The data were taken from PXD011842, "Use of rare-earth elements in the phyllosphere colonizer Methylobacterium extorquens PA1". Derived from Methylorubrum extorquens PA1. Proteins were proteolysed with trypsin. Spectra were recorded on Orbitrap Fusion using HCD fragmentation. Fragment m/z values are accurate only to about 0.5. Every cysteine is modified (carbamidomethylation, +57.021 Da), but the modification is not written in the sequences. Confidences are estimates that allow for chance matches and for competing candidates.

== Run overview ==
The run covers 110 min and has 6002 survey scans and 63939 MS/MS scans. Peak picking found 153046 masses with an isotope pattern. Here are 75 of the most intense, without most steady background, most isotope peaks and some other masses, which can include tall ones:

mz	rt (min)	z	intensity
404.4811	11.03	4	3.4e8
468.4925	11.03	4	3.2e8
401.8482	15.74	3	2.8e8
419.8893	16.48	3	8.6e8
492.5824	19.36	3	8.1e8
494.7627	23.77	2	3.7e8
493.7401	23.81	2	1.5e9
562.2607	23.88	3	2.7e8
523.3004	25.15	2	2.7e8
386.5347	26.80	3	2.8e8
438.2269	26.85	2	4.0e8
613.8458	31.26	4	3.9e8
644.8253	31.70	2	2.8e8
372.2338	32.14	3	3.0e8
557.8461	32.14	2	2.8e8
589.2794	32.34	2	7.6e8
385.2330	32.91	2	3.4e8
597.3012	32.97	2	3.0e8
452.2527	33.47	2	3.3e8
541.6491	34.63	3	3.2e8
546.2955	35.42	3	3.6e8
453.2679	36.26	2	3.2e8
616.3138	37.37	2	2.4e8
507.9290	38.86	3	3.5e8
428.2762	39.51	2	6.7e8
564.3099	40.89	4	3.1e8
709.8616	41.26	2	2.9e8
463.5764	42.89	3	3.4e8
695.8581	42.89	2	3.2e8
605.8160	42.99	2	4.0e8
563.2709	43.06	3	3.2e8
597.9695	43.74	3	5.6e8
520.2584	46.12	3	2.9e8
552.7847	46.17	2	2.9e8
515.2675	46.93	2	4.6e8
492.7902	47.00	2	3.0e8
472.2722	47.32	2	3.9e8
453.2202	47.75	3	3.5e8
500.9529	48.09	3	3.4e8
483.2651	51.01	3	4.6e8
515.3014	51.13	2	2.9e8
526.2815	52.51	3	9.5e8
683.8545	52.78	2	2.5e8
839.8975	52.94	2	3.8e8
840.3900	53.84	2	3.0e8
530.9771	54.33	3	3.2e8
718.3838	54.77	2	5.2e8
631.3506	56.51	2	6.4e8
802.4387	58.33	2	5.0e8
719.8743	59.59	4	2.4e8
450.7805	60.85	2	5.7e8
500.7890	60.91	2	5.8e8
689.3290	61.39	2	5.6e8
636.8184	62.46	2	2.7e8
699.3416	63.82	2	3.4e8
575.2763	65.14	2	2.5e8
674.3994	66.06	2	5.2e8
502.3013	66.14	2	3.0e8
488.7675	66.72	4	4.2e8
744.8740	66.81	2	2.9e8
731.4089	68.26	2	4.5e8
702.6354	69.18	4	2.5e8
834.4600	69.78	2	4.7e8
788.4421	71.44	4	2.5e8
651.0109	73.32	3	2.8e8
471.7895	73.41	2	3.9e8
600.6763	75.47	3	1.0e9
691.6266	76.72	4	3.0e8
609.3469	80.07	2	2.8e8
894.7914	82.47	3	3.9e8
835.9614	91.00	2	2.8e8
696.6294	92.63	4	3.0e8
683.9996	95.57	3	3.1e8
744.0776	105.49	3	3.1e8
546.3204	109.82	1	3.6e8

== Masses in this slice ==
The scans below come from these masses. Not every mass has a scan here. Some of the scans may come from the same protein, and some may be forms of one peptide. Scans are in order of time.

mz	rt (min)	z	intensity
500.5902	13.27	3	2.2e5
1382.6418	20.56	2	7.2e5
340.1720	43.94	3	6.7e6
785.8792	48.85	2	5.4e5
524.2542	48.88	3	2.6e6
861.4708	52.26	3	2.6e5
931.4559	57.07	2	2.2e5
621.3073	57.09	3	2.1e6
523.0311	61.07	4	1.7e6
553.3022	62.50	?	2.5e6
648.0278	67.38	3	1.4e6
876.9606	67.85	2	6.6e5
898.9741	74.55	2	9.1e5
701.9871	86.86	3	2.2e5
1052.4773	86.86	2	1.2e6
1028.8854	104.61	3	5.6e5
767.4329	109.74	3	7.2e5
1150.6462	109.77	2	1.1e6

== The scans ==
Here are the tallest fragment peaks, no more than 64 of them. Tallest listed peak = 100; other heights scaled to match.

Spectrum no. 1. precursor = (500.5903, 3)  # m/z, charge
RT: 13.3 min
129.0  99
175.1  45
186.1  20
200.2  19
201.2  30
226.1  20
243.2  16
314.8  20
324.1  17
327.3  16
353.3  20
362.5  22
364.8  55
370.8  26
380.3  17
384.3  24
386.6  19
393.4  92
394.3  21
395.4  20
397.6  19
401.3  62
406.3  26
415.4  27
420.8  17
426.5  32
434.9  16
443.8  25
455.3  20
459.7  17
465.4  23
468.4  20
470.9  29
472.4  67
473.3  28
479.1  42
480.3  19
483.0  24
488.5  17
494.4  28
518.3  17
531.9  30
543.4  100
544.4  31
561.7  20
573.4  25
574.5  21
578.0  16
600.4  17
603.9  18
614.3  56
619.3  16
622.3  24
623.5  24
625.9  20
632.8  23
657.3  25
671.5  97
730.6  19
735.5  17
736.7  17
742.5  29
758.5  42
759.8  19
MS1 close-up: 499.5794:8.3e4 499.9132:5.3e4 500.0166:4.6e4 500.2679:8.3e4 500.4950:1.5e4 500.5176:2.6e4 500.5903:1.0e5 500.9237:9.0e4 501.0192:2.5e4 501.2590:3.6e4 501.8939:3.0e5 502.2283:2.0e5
Potential peptides:
1. TSRVEGQAGAAAPER (very high)
Protein: MFS transporter (BK022_14770, A0A1S1NZA9, Methylorubrum extorquens)
Ions assigned:
- y1, 175.1
- b3-18 or y7-18^2, 327.3
- y3-17, 384.3
- y3, 401.3
- b8^2, 415.4
- b9^2, 443.8
- y4-17 or y10-18^2, 455.3
- y4, 472.4
- y4 M+1, 473.3
- b10^2, 479.1
- y5, 543.4
- y5 M+1, 544.4
- b5, 573.4
- y6, 614.3
- y7, 671.5
- y8, 742.5
- b7, 758.5

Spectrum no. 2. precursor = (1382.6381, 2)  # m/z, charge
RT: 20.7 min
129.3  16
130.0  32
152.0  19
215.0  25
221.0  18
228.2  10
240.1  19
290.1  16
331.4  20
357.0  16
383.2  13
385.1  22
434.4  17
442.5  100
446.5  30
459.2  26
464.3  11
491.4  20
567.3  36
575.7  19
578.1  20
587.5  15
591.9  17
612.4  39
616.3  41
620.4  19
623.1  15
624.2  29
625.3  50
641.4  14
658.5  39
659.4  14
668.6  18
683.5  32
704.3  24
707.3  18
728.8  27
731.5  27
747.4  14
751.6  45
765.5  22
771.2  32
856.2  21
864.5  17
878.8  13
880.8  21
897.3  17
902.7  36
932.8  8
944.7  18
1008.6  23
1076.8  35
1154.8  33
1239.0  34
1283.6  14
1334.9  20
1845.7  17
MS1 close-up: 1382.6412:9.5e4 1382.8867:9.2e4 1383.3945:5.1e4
Potential peptides: none found

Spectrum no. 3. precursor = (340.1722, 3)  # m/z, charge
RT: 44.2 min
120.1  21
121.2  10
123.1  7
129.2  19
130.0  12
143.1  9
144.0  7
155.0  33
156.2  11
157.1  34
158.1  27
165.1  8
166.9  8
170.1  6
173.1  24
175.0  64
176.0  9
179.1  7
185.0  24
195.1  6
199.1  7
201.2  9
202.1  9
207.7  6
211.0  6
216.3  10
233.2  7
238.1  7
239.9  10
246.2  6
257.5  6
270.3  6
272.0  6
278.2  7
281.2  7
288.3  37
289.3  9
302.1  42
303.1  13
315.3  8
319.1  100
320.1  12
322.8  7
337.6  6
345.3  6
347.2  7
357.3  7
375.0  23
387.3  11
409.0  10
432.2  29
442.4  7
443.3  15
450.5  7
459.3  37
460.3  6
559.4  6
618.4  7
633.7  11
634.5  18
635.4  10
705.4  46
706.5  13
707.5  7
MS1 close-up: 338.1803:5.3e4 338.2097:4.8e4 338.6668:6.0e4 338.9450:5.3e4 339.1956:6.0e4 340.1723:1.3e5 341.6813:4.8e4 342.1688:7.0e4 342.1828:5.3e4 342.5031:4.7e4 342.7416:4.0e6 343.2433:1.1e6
Potential peptides: no confident match

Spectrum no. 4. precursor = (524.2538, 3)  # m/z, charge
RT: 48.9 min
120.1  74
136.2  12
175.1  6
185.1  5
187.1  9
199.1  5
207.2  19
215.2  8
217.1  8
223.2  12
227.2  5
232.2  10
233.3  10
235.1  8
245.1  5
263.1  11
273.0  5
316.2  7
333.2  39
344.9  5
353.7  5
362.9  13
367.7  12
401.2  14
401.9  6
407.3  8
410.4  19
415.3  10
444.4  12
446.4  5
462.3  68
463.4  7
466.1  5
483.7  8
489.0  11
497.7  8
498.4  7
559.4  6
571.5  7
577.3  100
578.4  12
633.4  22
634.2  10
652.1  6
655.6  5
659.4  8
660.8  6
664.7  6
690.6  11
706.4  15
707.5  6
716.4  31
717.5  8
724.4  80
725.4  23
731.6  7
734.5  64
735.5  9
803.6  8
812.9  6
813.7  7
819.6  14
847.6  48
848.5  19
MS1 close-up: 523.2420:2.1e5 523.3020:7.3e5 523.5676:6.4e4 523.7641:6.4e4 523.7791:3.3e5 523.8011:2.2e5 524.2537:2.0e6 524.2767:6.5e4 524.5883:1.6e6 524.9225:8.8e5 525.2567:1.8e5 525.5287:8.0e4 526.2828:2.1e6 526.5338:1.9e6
Potential peptides:
1. SYRPETLFDETGR (very high)
Protein: Probable phosphoketolase (KEC54_03115, A0AAX3WKR8, Methylorubrum extorquens)
Ions assigned:
- F immonium, 120.1
- Y immonium, 136.2
- y2-17, 215.2
- a2, 223.2
- y2, 232.2
- y3, 333.2
- y6^2, 362.9
- b6^2, 367.7
- b3, 407.3
- y7-18^2, 410.4
- b7-18^2, 415.3
- y4-18, 444.4
- y4, 462.3
- y4 M+1, 463.4
- b8-18^2, 489.0
- y5-18, 559.4
- y5, 577.3
- y5 M+1, 578.4
- b5, 633.4
- b5 M+1, 634.2
- y11^2, 660.8
- y6-18 or a6, 706.4
- b6-18, 716.4
- b6-18 M+1, 717.5
- y6, 724.4
- y6 M+1, 725.4
- b6, 734.5
- b6 M+1, 735.5
- b7, 847.6
- b7 M+1, 848.5

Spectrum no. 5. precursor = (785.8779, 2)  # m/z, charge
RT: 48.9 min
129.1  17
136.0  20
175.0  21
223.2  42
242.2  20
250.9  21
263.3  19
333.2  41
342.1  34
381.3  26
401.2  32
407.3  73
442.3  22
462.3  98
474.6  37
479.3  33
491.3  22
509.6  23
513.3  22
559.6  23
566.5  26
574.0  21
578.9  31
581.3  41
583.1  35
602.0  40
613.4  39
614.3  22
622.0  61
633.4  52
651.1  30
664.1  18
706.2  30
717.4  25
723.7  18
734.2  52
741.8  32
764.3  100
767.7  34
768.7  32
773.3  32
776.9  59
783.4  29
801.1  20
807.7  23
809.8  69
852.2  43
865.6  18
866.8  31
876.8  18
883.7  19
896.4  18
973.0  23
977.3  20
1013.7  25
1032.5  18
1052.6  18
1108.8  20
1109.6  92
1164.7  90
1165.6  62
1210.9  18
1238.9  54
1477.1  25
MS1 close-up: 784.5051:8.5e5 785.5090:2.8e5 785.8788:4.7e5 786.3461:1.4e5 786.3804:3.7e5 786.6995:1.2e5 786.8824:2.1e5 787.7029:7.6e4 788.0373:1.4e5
The same neutral mass as scan 4, in a different charge state and at about the same time. Shared peaks include that scan's b3, b5, y3 and y4.
Potential peptides:
1. SYRPETLFDETGR (very high)
Protein: Probable phosphoketolase (KEC54_03115, A0AAX3WKR8, Methylorubrum extorquens)
Ions assigned:
- Y immonium, 136.0
- y1, 175.0
- a2, 223.2
- y3, 333.2
- b3, 407.3
- y4, 462.3
- y10-18^2, 574.0
- y10^2, 583.1
- b5, 633.4
- b6-17, 717.4
- p-18^2, 776.9
- b9, 1109.6
- y10, 1164.7
- y10 M+1, 1165.6

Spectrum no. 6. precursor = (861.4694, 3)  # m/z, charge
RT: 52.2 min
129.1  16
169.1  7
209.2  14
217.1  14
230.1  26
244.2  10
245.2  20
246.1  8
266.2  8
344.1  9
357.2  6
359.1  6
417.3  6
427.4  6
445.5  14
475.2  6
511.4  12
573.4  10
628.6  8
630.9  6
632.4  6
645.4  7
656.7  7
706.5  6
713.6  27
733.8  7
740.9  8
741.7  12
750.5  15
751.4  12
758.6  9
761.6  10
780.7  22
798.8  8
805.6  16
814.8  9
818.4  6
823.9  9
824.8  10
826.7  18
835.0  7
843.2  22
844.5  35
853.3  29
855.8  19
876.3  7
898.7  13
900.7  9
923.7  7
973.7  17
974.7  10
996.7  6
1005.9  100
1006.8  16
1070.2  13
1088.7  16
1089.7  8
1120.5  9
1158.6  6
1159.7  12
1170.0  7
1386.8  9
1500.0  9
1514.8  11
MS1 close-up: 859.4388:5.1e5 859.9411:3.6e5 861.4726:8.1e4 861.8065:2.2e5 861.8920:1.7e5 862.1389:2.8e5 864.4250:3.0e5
Potential peptides:
1. LMVTKPIDGKPATAAN[+0.9840]GGTIGIAAASR (high)
Protein: Glyoxalase (BK022_02950, A0A1S1P4H5, Methylorubrum extorquens)
Ions assigned:
- y2-18, 244.2
- b4-18, 427.4
- b4, 445.5
- b5, 573.4
- y7-17, 628.6
- y7, 645.4
- y23^3, 713.6
- y17^2, 750.5
- y8, 758.6
- b16^2 or y18-18^2, 805.6
- y18^2, 814.8
- y26^3, 823.9
- y19^2, 843.2
- p-18^3, 855.8
- b8, 898.7
- y20^2, 900.7
- y11, 973.7
- y11 M+1, 974.7
- y22-18^2, 996.7
- y22^2, 1005.9
- y12, 1088.7
- y12 M+1, 1089.7
- y24^2, 1120.5
- y13, 1159.7
- y25^2, 1170.0
- y17, 1500.0

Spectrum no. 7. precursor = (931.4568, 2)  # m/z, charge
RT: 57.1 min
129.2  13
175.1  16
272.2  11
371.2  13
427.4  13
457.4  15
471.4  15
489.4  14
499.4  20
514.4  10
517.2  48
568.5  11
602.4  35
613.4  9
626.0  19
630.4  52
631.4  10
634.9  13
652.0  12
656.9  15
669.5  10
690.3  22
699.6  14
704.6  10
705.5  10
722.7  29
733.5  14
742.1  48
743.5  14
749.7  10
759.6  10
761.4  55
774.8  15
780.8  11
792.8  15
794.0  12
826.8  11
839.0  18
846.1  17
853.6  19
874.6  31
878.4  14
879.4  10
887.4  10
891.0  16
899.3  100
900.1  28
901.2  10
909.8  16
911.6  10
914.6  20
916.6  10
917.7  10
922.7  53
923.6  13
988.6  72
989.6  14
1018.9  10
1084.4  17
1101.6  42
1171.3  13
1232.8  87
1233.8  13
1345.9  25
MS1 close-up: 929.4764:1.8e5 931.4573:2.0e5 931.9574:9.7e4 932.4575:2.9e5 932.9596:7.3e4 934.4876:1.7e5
Potential peptides:
1. MFTHIMIGSNNLEQAR (very high)
Protein: Glyoxalase (BK022_02950, A0A1S1P4H5, Methylorubrum extorquens)
Ions assigned:
- y1, 175.1
- a4, 489.4
- b4-18, 499.4
- b4, 517.2
- a5, 602.4
- b5, 630.4
- b5 M+1, 631.4
- a6, 733.5
- y13^2, 742.1
- b6-18, 743.5
- b6, 761.4
- y14^2, 792.8
- b7, 874.6
- p-18^2, 922.7
- y9, 988.6
- y9 M+1, 989.6
- y10, 1101.6
- y11, 1232.8
- y11 M+1, 1233.8
- y12, 1345.9

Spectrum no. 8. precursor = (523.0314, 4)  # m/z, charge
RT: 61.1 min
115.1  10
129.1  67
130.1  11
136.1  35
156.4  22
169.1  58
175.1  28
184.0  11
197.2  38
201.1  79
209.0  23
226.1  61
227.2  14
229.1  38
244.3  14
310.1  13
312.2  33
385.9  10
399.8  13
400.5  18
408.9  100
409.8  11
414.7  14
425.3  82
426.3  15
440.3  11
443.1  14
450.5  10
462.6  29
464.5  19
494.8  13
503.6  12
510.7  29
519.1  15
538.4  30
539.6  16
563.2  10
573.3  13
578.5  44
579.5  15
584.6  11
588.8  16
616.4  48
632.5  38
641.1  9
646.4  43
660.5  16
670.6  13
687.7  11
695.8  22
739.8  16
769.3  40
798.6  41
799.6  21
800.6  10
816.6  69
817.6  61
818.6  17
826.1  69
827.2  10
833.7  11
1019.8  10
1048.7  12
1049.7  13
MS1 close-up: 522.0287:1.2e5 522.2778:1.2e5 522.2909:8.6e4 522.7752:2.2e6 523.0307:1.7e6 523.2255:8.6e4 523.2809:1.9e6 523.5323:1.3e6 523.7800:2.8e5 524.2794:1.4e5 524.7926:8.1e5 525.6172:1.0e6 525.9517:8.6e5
Potential peptides:
1. DKPVIFAYHGYPYLIHR (very high)
Protein: Probable phosphoketolase (KEC54_03115, A0AAX3WKR8, Methylorubrum extorquens)
Ions assigned:
- Y immonium, 136.1
- y1, 175.1
- b2-18, 226.1
- b2, 244.3
- y2, 312.2
- y6^2, 399.8
- y3, 425.3
- y3 M+1, 426.3
- b4, 440.3
- y4, 538.4
- y9^2, 578.5
- y15^3, 616.4
- b11^2, 646.4
- y11^2, 695.8
- y12^2, 769.3
- y6, 798.6
- y6 M+1, 799.6

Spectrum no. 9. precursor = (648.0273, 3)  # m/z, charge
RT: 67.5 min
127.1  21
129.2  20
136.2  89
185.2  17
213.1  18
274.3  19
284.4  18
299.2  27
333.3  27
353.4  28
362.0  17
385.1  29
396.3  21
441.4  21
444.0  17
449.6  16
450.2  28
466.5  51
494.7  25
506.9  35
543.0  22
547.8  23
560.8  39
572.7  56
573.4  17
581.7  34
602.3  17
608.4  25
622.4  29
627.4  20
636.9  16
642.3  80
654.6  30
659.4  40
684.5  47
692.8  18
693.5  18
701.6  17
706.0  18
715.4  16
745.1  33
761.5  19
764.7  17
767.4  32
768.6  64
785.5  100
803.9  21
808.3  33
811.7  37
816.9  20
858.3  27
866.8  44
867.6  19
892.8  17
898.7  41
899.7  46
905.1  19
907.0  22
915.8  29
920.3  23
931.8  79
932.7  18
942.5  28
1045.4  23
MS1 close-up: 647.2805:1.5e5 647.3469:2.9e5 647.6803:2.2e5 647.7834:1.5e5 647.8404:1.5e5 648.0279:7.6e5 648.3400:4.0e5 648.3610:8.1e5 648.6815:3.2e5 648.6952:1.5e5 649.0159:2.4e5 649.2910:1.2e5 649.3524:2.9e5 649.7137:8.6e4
Potential peptides:
1. RPISSLNYLLTSHVWR (very high)
Protein: Probable phosphoketolase (KEC54_03115, A0AAX3WKR8, Methylorubrum extorquens)
Ions assigned:
- a1, 129.2
- Y immonium, 136.2
- b7^2, 385.1
- b8^2, 466.5
- p-18^3, 642.3
- b6, 654.6
- y5, 684.5
- y11^2, 701.6
- y12^2, 745.1
- b7, 768.6
- y6, 785.5
- y7, 898.7

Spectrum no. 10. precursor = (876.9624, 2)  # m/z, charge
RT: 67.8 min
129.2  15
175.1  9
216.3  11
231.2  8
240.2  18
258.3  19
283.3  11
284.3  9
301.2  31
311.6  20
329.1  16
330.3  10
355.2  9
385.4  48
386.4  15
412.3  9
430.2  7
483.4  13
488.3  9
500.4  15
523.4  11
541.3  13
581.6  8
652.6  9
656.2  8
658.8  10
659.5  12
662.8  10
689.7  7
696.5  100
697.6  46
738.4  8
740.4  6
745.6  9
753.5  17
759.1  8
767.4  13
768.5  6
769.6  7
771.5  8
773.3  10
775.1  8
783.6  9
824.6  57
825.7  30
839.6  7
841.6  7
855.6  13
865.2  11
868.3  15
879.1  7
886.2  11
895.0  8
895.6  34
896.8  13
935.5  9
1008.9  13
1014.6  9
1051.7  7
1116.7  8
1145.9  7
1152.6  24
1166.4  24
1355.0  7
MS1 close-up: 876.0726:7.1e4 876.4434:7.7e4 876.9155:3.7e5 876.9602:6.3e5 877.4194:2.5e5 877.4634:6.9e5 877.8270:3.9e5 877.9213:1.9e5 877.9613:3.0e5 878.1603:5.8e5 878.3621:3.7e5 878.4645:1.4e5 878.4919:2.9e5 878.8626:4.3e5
Potential peptides:
1. ASVAATEDLAGAPVDPLR (very high)
Protein: MOSC domain-containing protein (KEC54_13175, A0AAX3WLF3, Methylorubrum extorquens)
Ions assigned:
- b3-18, 240.2
- b3, 258.3
- b4, 329.1
- y3, 385.4
- y3 M+1, 386.4
- b6-18 or y4-17, 483.4
- y4, 500.4
- y5-18, 581.6
- y6, 696.5
- y6 M+1, 697.6
- b8, 745.6
- y7, 767.4
- y7 M+1, 768.5
- y8, 824.6
- y8 M+1, 825.7
- p-18^2, 868.3
- y9, 895.6
- y9 M+1, 896.8

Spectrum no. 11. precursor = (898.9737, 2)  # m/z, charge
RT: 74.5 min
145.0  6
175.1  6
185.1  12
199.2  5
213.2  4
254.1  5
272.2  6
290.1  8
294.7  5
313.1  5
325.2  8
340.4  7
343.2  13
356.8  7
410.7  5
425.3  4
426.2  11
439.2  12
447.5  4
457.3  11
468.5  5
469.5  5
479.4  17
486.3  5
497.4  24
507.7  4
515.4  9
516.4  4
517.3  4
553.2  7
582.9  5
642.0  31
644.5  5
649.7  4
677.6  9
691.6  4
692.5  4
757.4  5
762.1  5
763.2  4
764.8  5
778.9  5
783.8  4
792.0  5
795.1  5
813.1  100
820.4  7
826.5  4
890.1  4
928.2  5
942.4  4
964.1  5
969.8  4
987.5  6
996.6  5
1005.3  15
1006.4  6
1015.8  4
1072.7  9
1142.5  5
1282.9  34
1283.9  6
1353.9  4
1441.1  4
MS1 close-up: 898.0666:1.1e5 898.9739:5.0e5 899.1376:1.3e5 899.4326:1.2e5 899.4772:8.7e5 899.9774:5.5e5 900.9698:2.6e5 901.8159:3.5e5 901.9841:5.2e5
Potential peptides:
1. TAPSSAPLGGEELALIDR (very high)
Protein: Probable phosphoketolase (KEC54_03115, A0AAX3WKR8, Methylorubrum extorquens)
Ions assigned:
- a2, 145.0
- y1, 175.1
- y2-18, 272.2
- y2, 290.1
- b5-18, 426.2
- b6-18, 497.4
- b6, 515.4
- y12^2, 642.0
- y13^2, 677.6
- y16^2, 813.1
- p-18^2, 890.1
- y10, 1072.7
- y12, 1282.9
- y12 M+1, 1283.9
- y13, 1353.9

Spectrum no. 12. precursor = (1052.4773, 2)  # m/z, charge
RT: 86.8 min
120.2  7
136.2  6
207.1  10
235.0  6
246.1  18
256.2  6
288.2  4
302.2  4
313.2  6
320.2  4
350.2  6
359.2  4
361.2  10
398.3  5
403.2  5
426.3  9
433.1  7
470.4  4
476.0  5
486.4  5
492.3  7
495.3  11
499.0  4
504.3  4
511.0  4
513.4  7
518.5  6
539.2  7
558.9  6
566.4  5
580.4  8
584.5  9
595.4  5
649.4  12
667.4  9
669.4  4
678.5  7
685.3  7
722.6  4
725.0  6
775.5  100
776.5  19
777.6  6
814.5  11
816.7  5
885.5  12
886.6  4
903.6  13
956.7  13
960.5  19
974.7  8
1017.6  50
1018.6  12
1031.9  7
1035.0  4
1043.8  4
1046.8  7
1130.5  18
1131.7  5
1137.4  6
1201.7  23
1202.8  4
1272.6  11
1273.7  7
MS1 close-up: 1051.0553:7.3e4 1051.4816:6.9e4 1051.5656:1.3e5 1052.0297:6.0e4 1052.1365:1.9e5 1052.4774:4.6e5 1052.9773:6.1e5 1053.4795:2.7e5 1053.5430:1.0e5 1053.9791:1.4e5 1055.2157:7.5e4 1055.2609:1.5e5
Potential peptides:
1. SFYDATFAALGGQPGEMDAR (very high)
Protein: Glyoxalase (BK022_02950, A0A1S1P4H5, Methylorubrum extorquens)
Ions assigned:
- F immonium, 120.2
- Y immonium, 136.2
- y2, 246.1
- y3, 361.2
- b3, 398.3
- y4, 492.3
- b4-18, 495.3
- b4, 513.4
- b5-18, 566.4
- b5, 584.5
- b6-18, 667.4
- y6, 678.5
- y7, 775.5
- y7 M+1, 776.5
- b7-18, 814.5
- b8-18 or y8-18, 885.5
- y8 or b8, 903.6
- b9-18, 956.7
- y9, 960.5
- b9, 974.7
- y10, 1017.6
- y10 M+1, 1018.6
- p-18^2, 1043.8
- y11, 1130.5
- y11 M+1, 1131.7
- y12 or b12, 1201.7
- y13, 1272.6
- y13 M+1, 1273.7

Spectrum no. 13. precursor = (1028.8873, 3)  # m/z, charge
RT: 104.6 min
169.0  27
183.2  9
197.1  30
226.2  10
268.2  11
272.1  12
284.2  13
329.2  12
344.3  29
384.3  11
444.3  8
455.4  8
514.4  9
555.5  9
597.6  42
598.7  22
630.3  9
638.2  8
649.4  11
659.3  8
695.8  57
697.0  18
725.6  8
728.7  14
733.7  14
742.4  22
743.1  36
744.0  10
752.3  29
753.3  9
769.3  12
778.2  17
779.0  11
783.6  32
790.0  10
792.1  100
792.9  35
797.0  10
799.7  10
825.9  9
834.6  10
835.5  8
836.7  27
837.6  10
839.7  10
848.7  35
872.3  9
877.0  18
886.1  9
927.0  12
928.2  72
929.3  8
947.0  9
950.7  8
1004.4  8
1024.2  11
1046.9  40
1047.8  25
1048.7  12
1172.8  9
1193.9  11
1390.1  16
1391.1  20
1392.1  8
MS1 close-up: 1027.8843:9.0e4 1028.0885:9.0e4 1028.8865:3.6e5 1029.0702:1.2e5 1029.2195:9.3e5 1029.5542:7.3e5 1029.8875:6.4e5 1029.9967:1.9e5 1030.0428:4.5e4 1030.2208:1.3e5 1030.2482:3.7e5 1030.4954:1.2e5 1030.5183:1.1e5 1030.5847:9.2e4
Potential peptides:
1. SPQPSCKSPADCPAVIPVFPLPGALLLPR (high)
Protein: LON peptidase substrate-binding domain-containing protein (BK022_18675, A0A1S1P367, Methylorubrum extorquens)
Ions assigned:
- y11^2, 597.6
- y12-18^2, 638.2
- y13^2, 695.8
- b14-18^2, 733.7
- b14^2, 742.4
- y14^2, 752.3
- b15^2, 792.1
- y8, 836.7
- y8 M+1, 837.6
- b16-18^2, 839.7
- b16^2, 848.7
- y10, 1046.9
- y10 M+1, 1047.8
- y11, 1193.9
- y13, 1390.1

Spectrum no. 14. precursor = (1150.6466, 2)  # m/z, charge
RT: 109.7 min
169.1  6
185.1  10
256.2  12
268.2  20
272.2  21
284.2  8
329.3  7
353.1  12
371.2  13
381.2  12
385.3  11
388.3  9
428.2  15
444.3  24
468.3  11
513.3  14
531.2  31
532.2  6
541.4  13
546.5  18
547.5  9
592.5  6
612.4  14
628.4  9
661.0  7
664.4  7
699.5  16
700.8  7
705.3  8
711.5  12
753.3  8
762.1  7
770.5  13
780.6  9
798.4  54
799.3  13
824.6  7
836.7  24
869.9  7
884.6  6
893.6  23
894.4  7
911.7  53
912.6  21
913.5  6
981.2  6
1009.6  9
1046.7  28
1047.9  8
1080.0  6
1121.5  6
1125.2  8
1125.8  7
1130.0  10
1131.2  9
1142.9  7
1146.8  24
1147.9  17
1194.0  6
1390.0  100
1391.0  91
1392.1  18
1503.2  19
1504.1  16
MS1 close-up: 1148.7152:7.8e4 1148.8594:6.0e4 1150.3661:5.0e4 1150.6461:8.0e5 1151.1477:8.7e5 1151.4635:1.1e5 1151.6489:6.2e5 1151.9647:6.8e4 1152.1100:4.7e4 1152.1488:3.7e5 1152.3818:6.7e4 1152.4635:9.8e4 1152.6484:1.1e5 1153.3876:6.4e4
Against scan 13, the neutral mass is about 784.36 Da lighter. Recurring here: scan 13's y8, y10, y11 and y13.
Potential peptides:
1. SPADCPAVIPVFPLPGALLLPR (very high)
Protein: LON peptidase substrate-binding domain-containing protein (BK022_18675, A0A1S1P367, Methylorubrum extorquens)
Ions assigned:
- b2, 185.1
- b3, 256.2
- y2, 272.2
- b4-18, 353.1
- b4, 371.2
- y3, 385.3
- b5-18, 513.3
- b5, 531.2
- b5 M+1, 532.2
- b6, 628.4
- b7, 699.5
- a8, 770.5
- b8-18, 780.6
- b8, 798.4
- b8 M+1, 799.3
- y8, 836.7
- b9-18, 893.6
- b9, 911.7
- b9 M+1, 912.6
- y10, 1046.7
- y10 M+1, 1047.9
- y11, 1194.0
- y13, 1390.0
- y13 M+1, 1391.0
- y14, 1503.2
- y14 M+1, 1504.1

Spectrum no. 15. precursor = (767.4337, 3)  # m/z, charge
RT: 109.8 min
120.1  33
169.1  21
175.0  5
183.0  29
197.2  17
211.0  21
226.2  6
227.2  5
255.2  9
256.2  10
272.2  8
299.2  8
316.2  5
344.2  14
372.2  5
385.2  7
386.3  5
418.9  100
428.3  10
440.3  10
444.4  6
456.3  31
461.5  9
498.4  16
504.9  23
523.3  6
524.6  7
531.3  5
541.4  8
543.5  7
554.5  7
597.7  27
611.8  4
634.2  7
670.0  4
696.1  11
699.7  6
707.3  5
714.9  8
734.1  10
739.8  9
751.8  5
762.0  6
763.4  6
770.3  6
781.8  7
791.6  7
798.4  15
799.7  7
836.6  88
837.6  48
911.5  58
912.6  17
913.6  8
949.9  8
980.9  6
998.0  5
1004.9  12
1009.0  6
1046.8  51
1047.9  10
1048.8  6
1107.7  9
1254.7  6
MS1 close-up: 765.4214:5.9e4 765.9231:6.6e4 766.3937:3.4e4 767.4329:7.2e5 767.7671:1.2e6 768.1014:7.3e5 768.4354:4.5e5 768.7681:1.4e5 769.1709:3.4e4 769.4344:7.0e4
Same neutral mass as scan 14, in a different charge state and at about the same time. The peaks in common include scan 14's b3, b5, b8, b9, y2, y3, y8 and y10.
Potential peptides:
1. SPADCPAVIPVFPLPGALLLPR (very high)
Protein: LON peptidase substrate-binding domain-containing protein (BK022_18675, A0A1S1P367, Methylorubrum extorquens)
Ions assigned:
- F immonium, 120.1
- y2-17, 255.2
- b3, 256.2
- y2, 272.2
- y3, 385.2
- y8^2, 418.9
- b9^2, 456.3
- y4, 498.4
- b10^2, 504.9
- b5, 531.3
- b11^2, 554.5
- y11^2, 597.7
- b8, 798.4
- y8, 836.6
- y8 M+1, 837.6
- b9, 911.5
- b9 M+1, 912.6
- y10, 1046.8
- y10 M+1, 1047.9
- b12, 1254.7

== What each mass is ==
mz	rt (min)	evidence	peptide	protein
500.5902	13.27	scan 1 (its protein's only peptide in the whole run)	TSRVEGQAGAAAPER	MFS transporter (A0A1S1NZA9) (rests on one peptide)
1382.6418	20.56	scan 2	not assigned	-
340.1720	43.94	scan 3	not assigned	-
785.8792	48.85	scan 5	SYRPETLFDETGR	Probable phosphoketolase (A0AAX3WKR8)
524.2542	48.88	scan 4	SYRPETLFDETGR	Probable phosphoketolase (A0AAX3WKR8)
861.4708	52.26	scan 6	LMVTKPIDGKPATAAN[+0.9840]GGTIGIAAASR	Glyoxalase (A0A1S1P4H5)
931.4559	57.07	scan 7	MFTHIMIGSNNLEQAR	Glyoxalase (A0A1S1P4H5)
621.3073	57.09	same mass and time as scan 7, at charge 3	MFTHIMIGSNNLEQAR	Glyoxalase (A0A1S1P4H5)
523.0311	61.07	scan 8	DKPVIFAYHGYPYLIHR	Probable phosphoketolase (A0AAX3WKR8)
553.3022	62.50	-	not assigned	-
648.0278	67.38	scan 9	RPISSLNYLLTSHVWR	Probable phosphoketolase (A0AAX3WKR8)
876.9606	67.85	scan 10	ASVAATEDLAGAPVDPLR	MOSC domain-containing protein (A0AAX3WLF3)
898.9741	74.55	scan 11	TAPSSAPLGGEELALIDR	Probable phosphoketolase (A0AAX3WKR8)
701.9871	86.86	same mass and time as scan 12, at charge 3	SFYDATFAALGGQPGEMDAR	Glyoxalase (A0A1S1P4H5)
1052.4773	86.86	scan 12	SFYDATFAALGGQPGEMDAR	Glyoxalase (A0A1S1P4H5)
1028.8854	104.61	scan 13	SPQPSCKSPADCPAVIPVFPLPGALLLPR	LON peptidase substrate-binding domain-containing protein (A0A1S1P367)
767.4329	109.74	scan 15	SPADCPAVIPVFPLPGALLLPR	LON peptidase substrate-binding domain-containing protein (A0A1S1P367)
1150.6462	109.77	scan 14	SPADCPAVIPVFPLPGALLLPR	LON peptidase substrate-binding domain-containing protein (A0A1S1P367)

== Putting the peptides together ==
- Scans 4, 5, 8, 9 and 11: 4 peptides of Probable phosphoketolase (KEC54_03115, A0AAX3WKR8, Methylorubrum extorquens). These scans cover residues 11-28, 342-354, 525-540 and 696-712 of its 811 residues.
- Scans 6, 7 and 12: 3 peptides of Glyoxalase (BK022_02950, A0A1S1P4H5, Methylorubrum extorquens). These scans cover residues 1-36 and 48-74 of its 126 residues.
- Scans 13, 14 and 15: 2 peptides of LON peptidase substrate-binding domain-containing protein (BK022_18675, A0A1S1P367, Methylorubrum extorquens). These scans cover residues 2-30 of its 222 residues.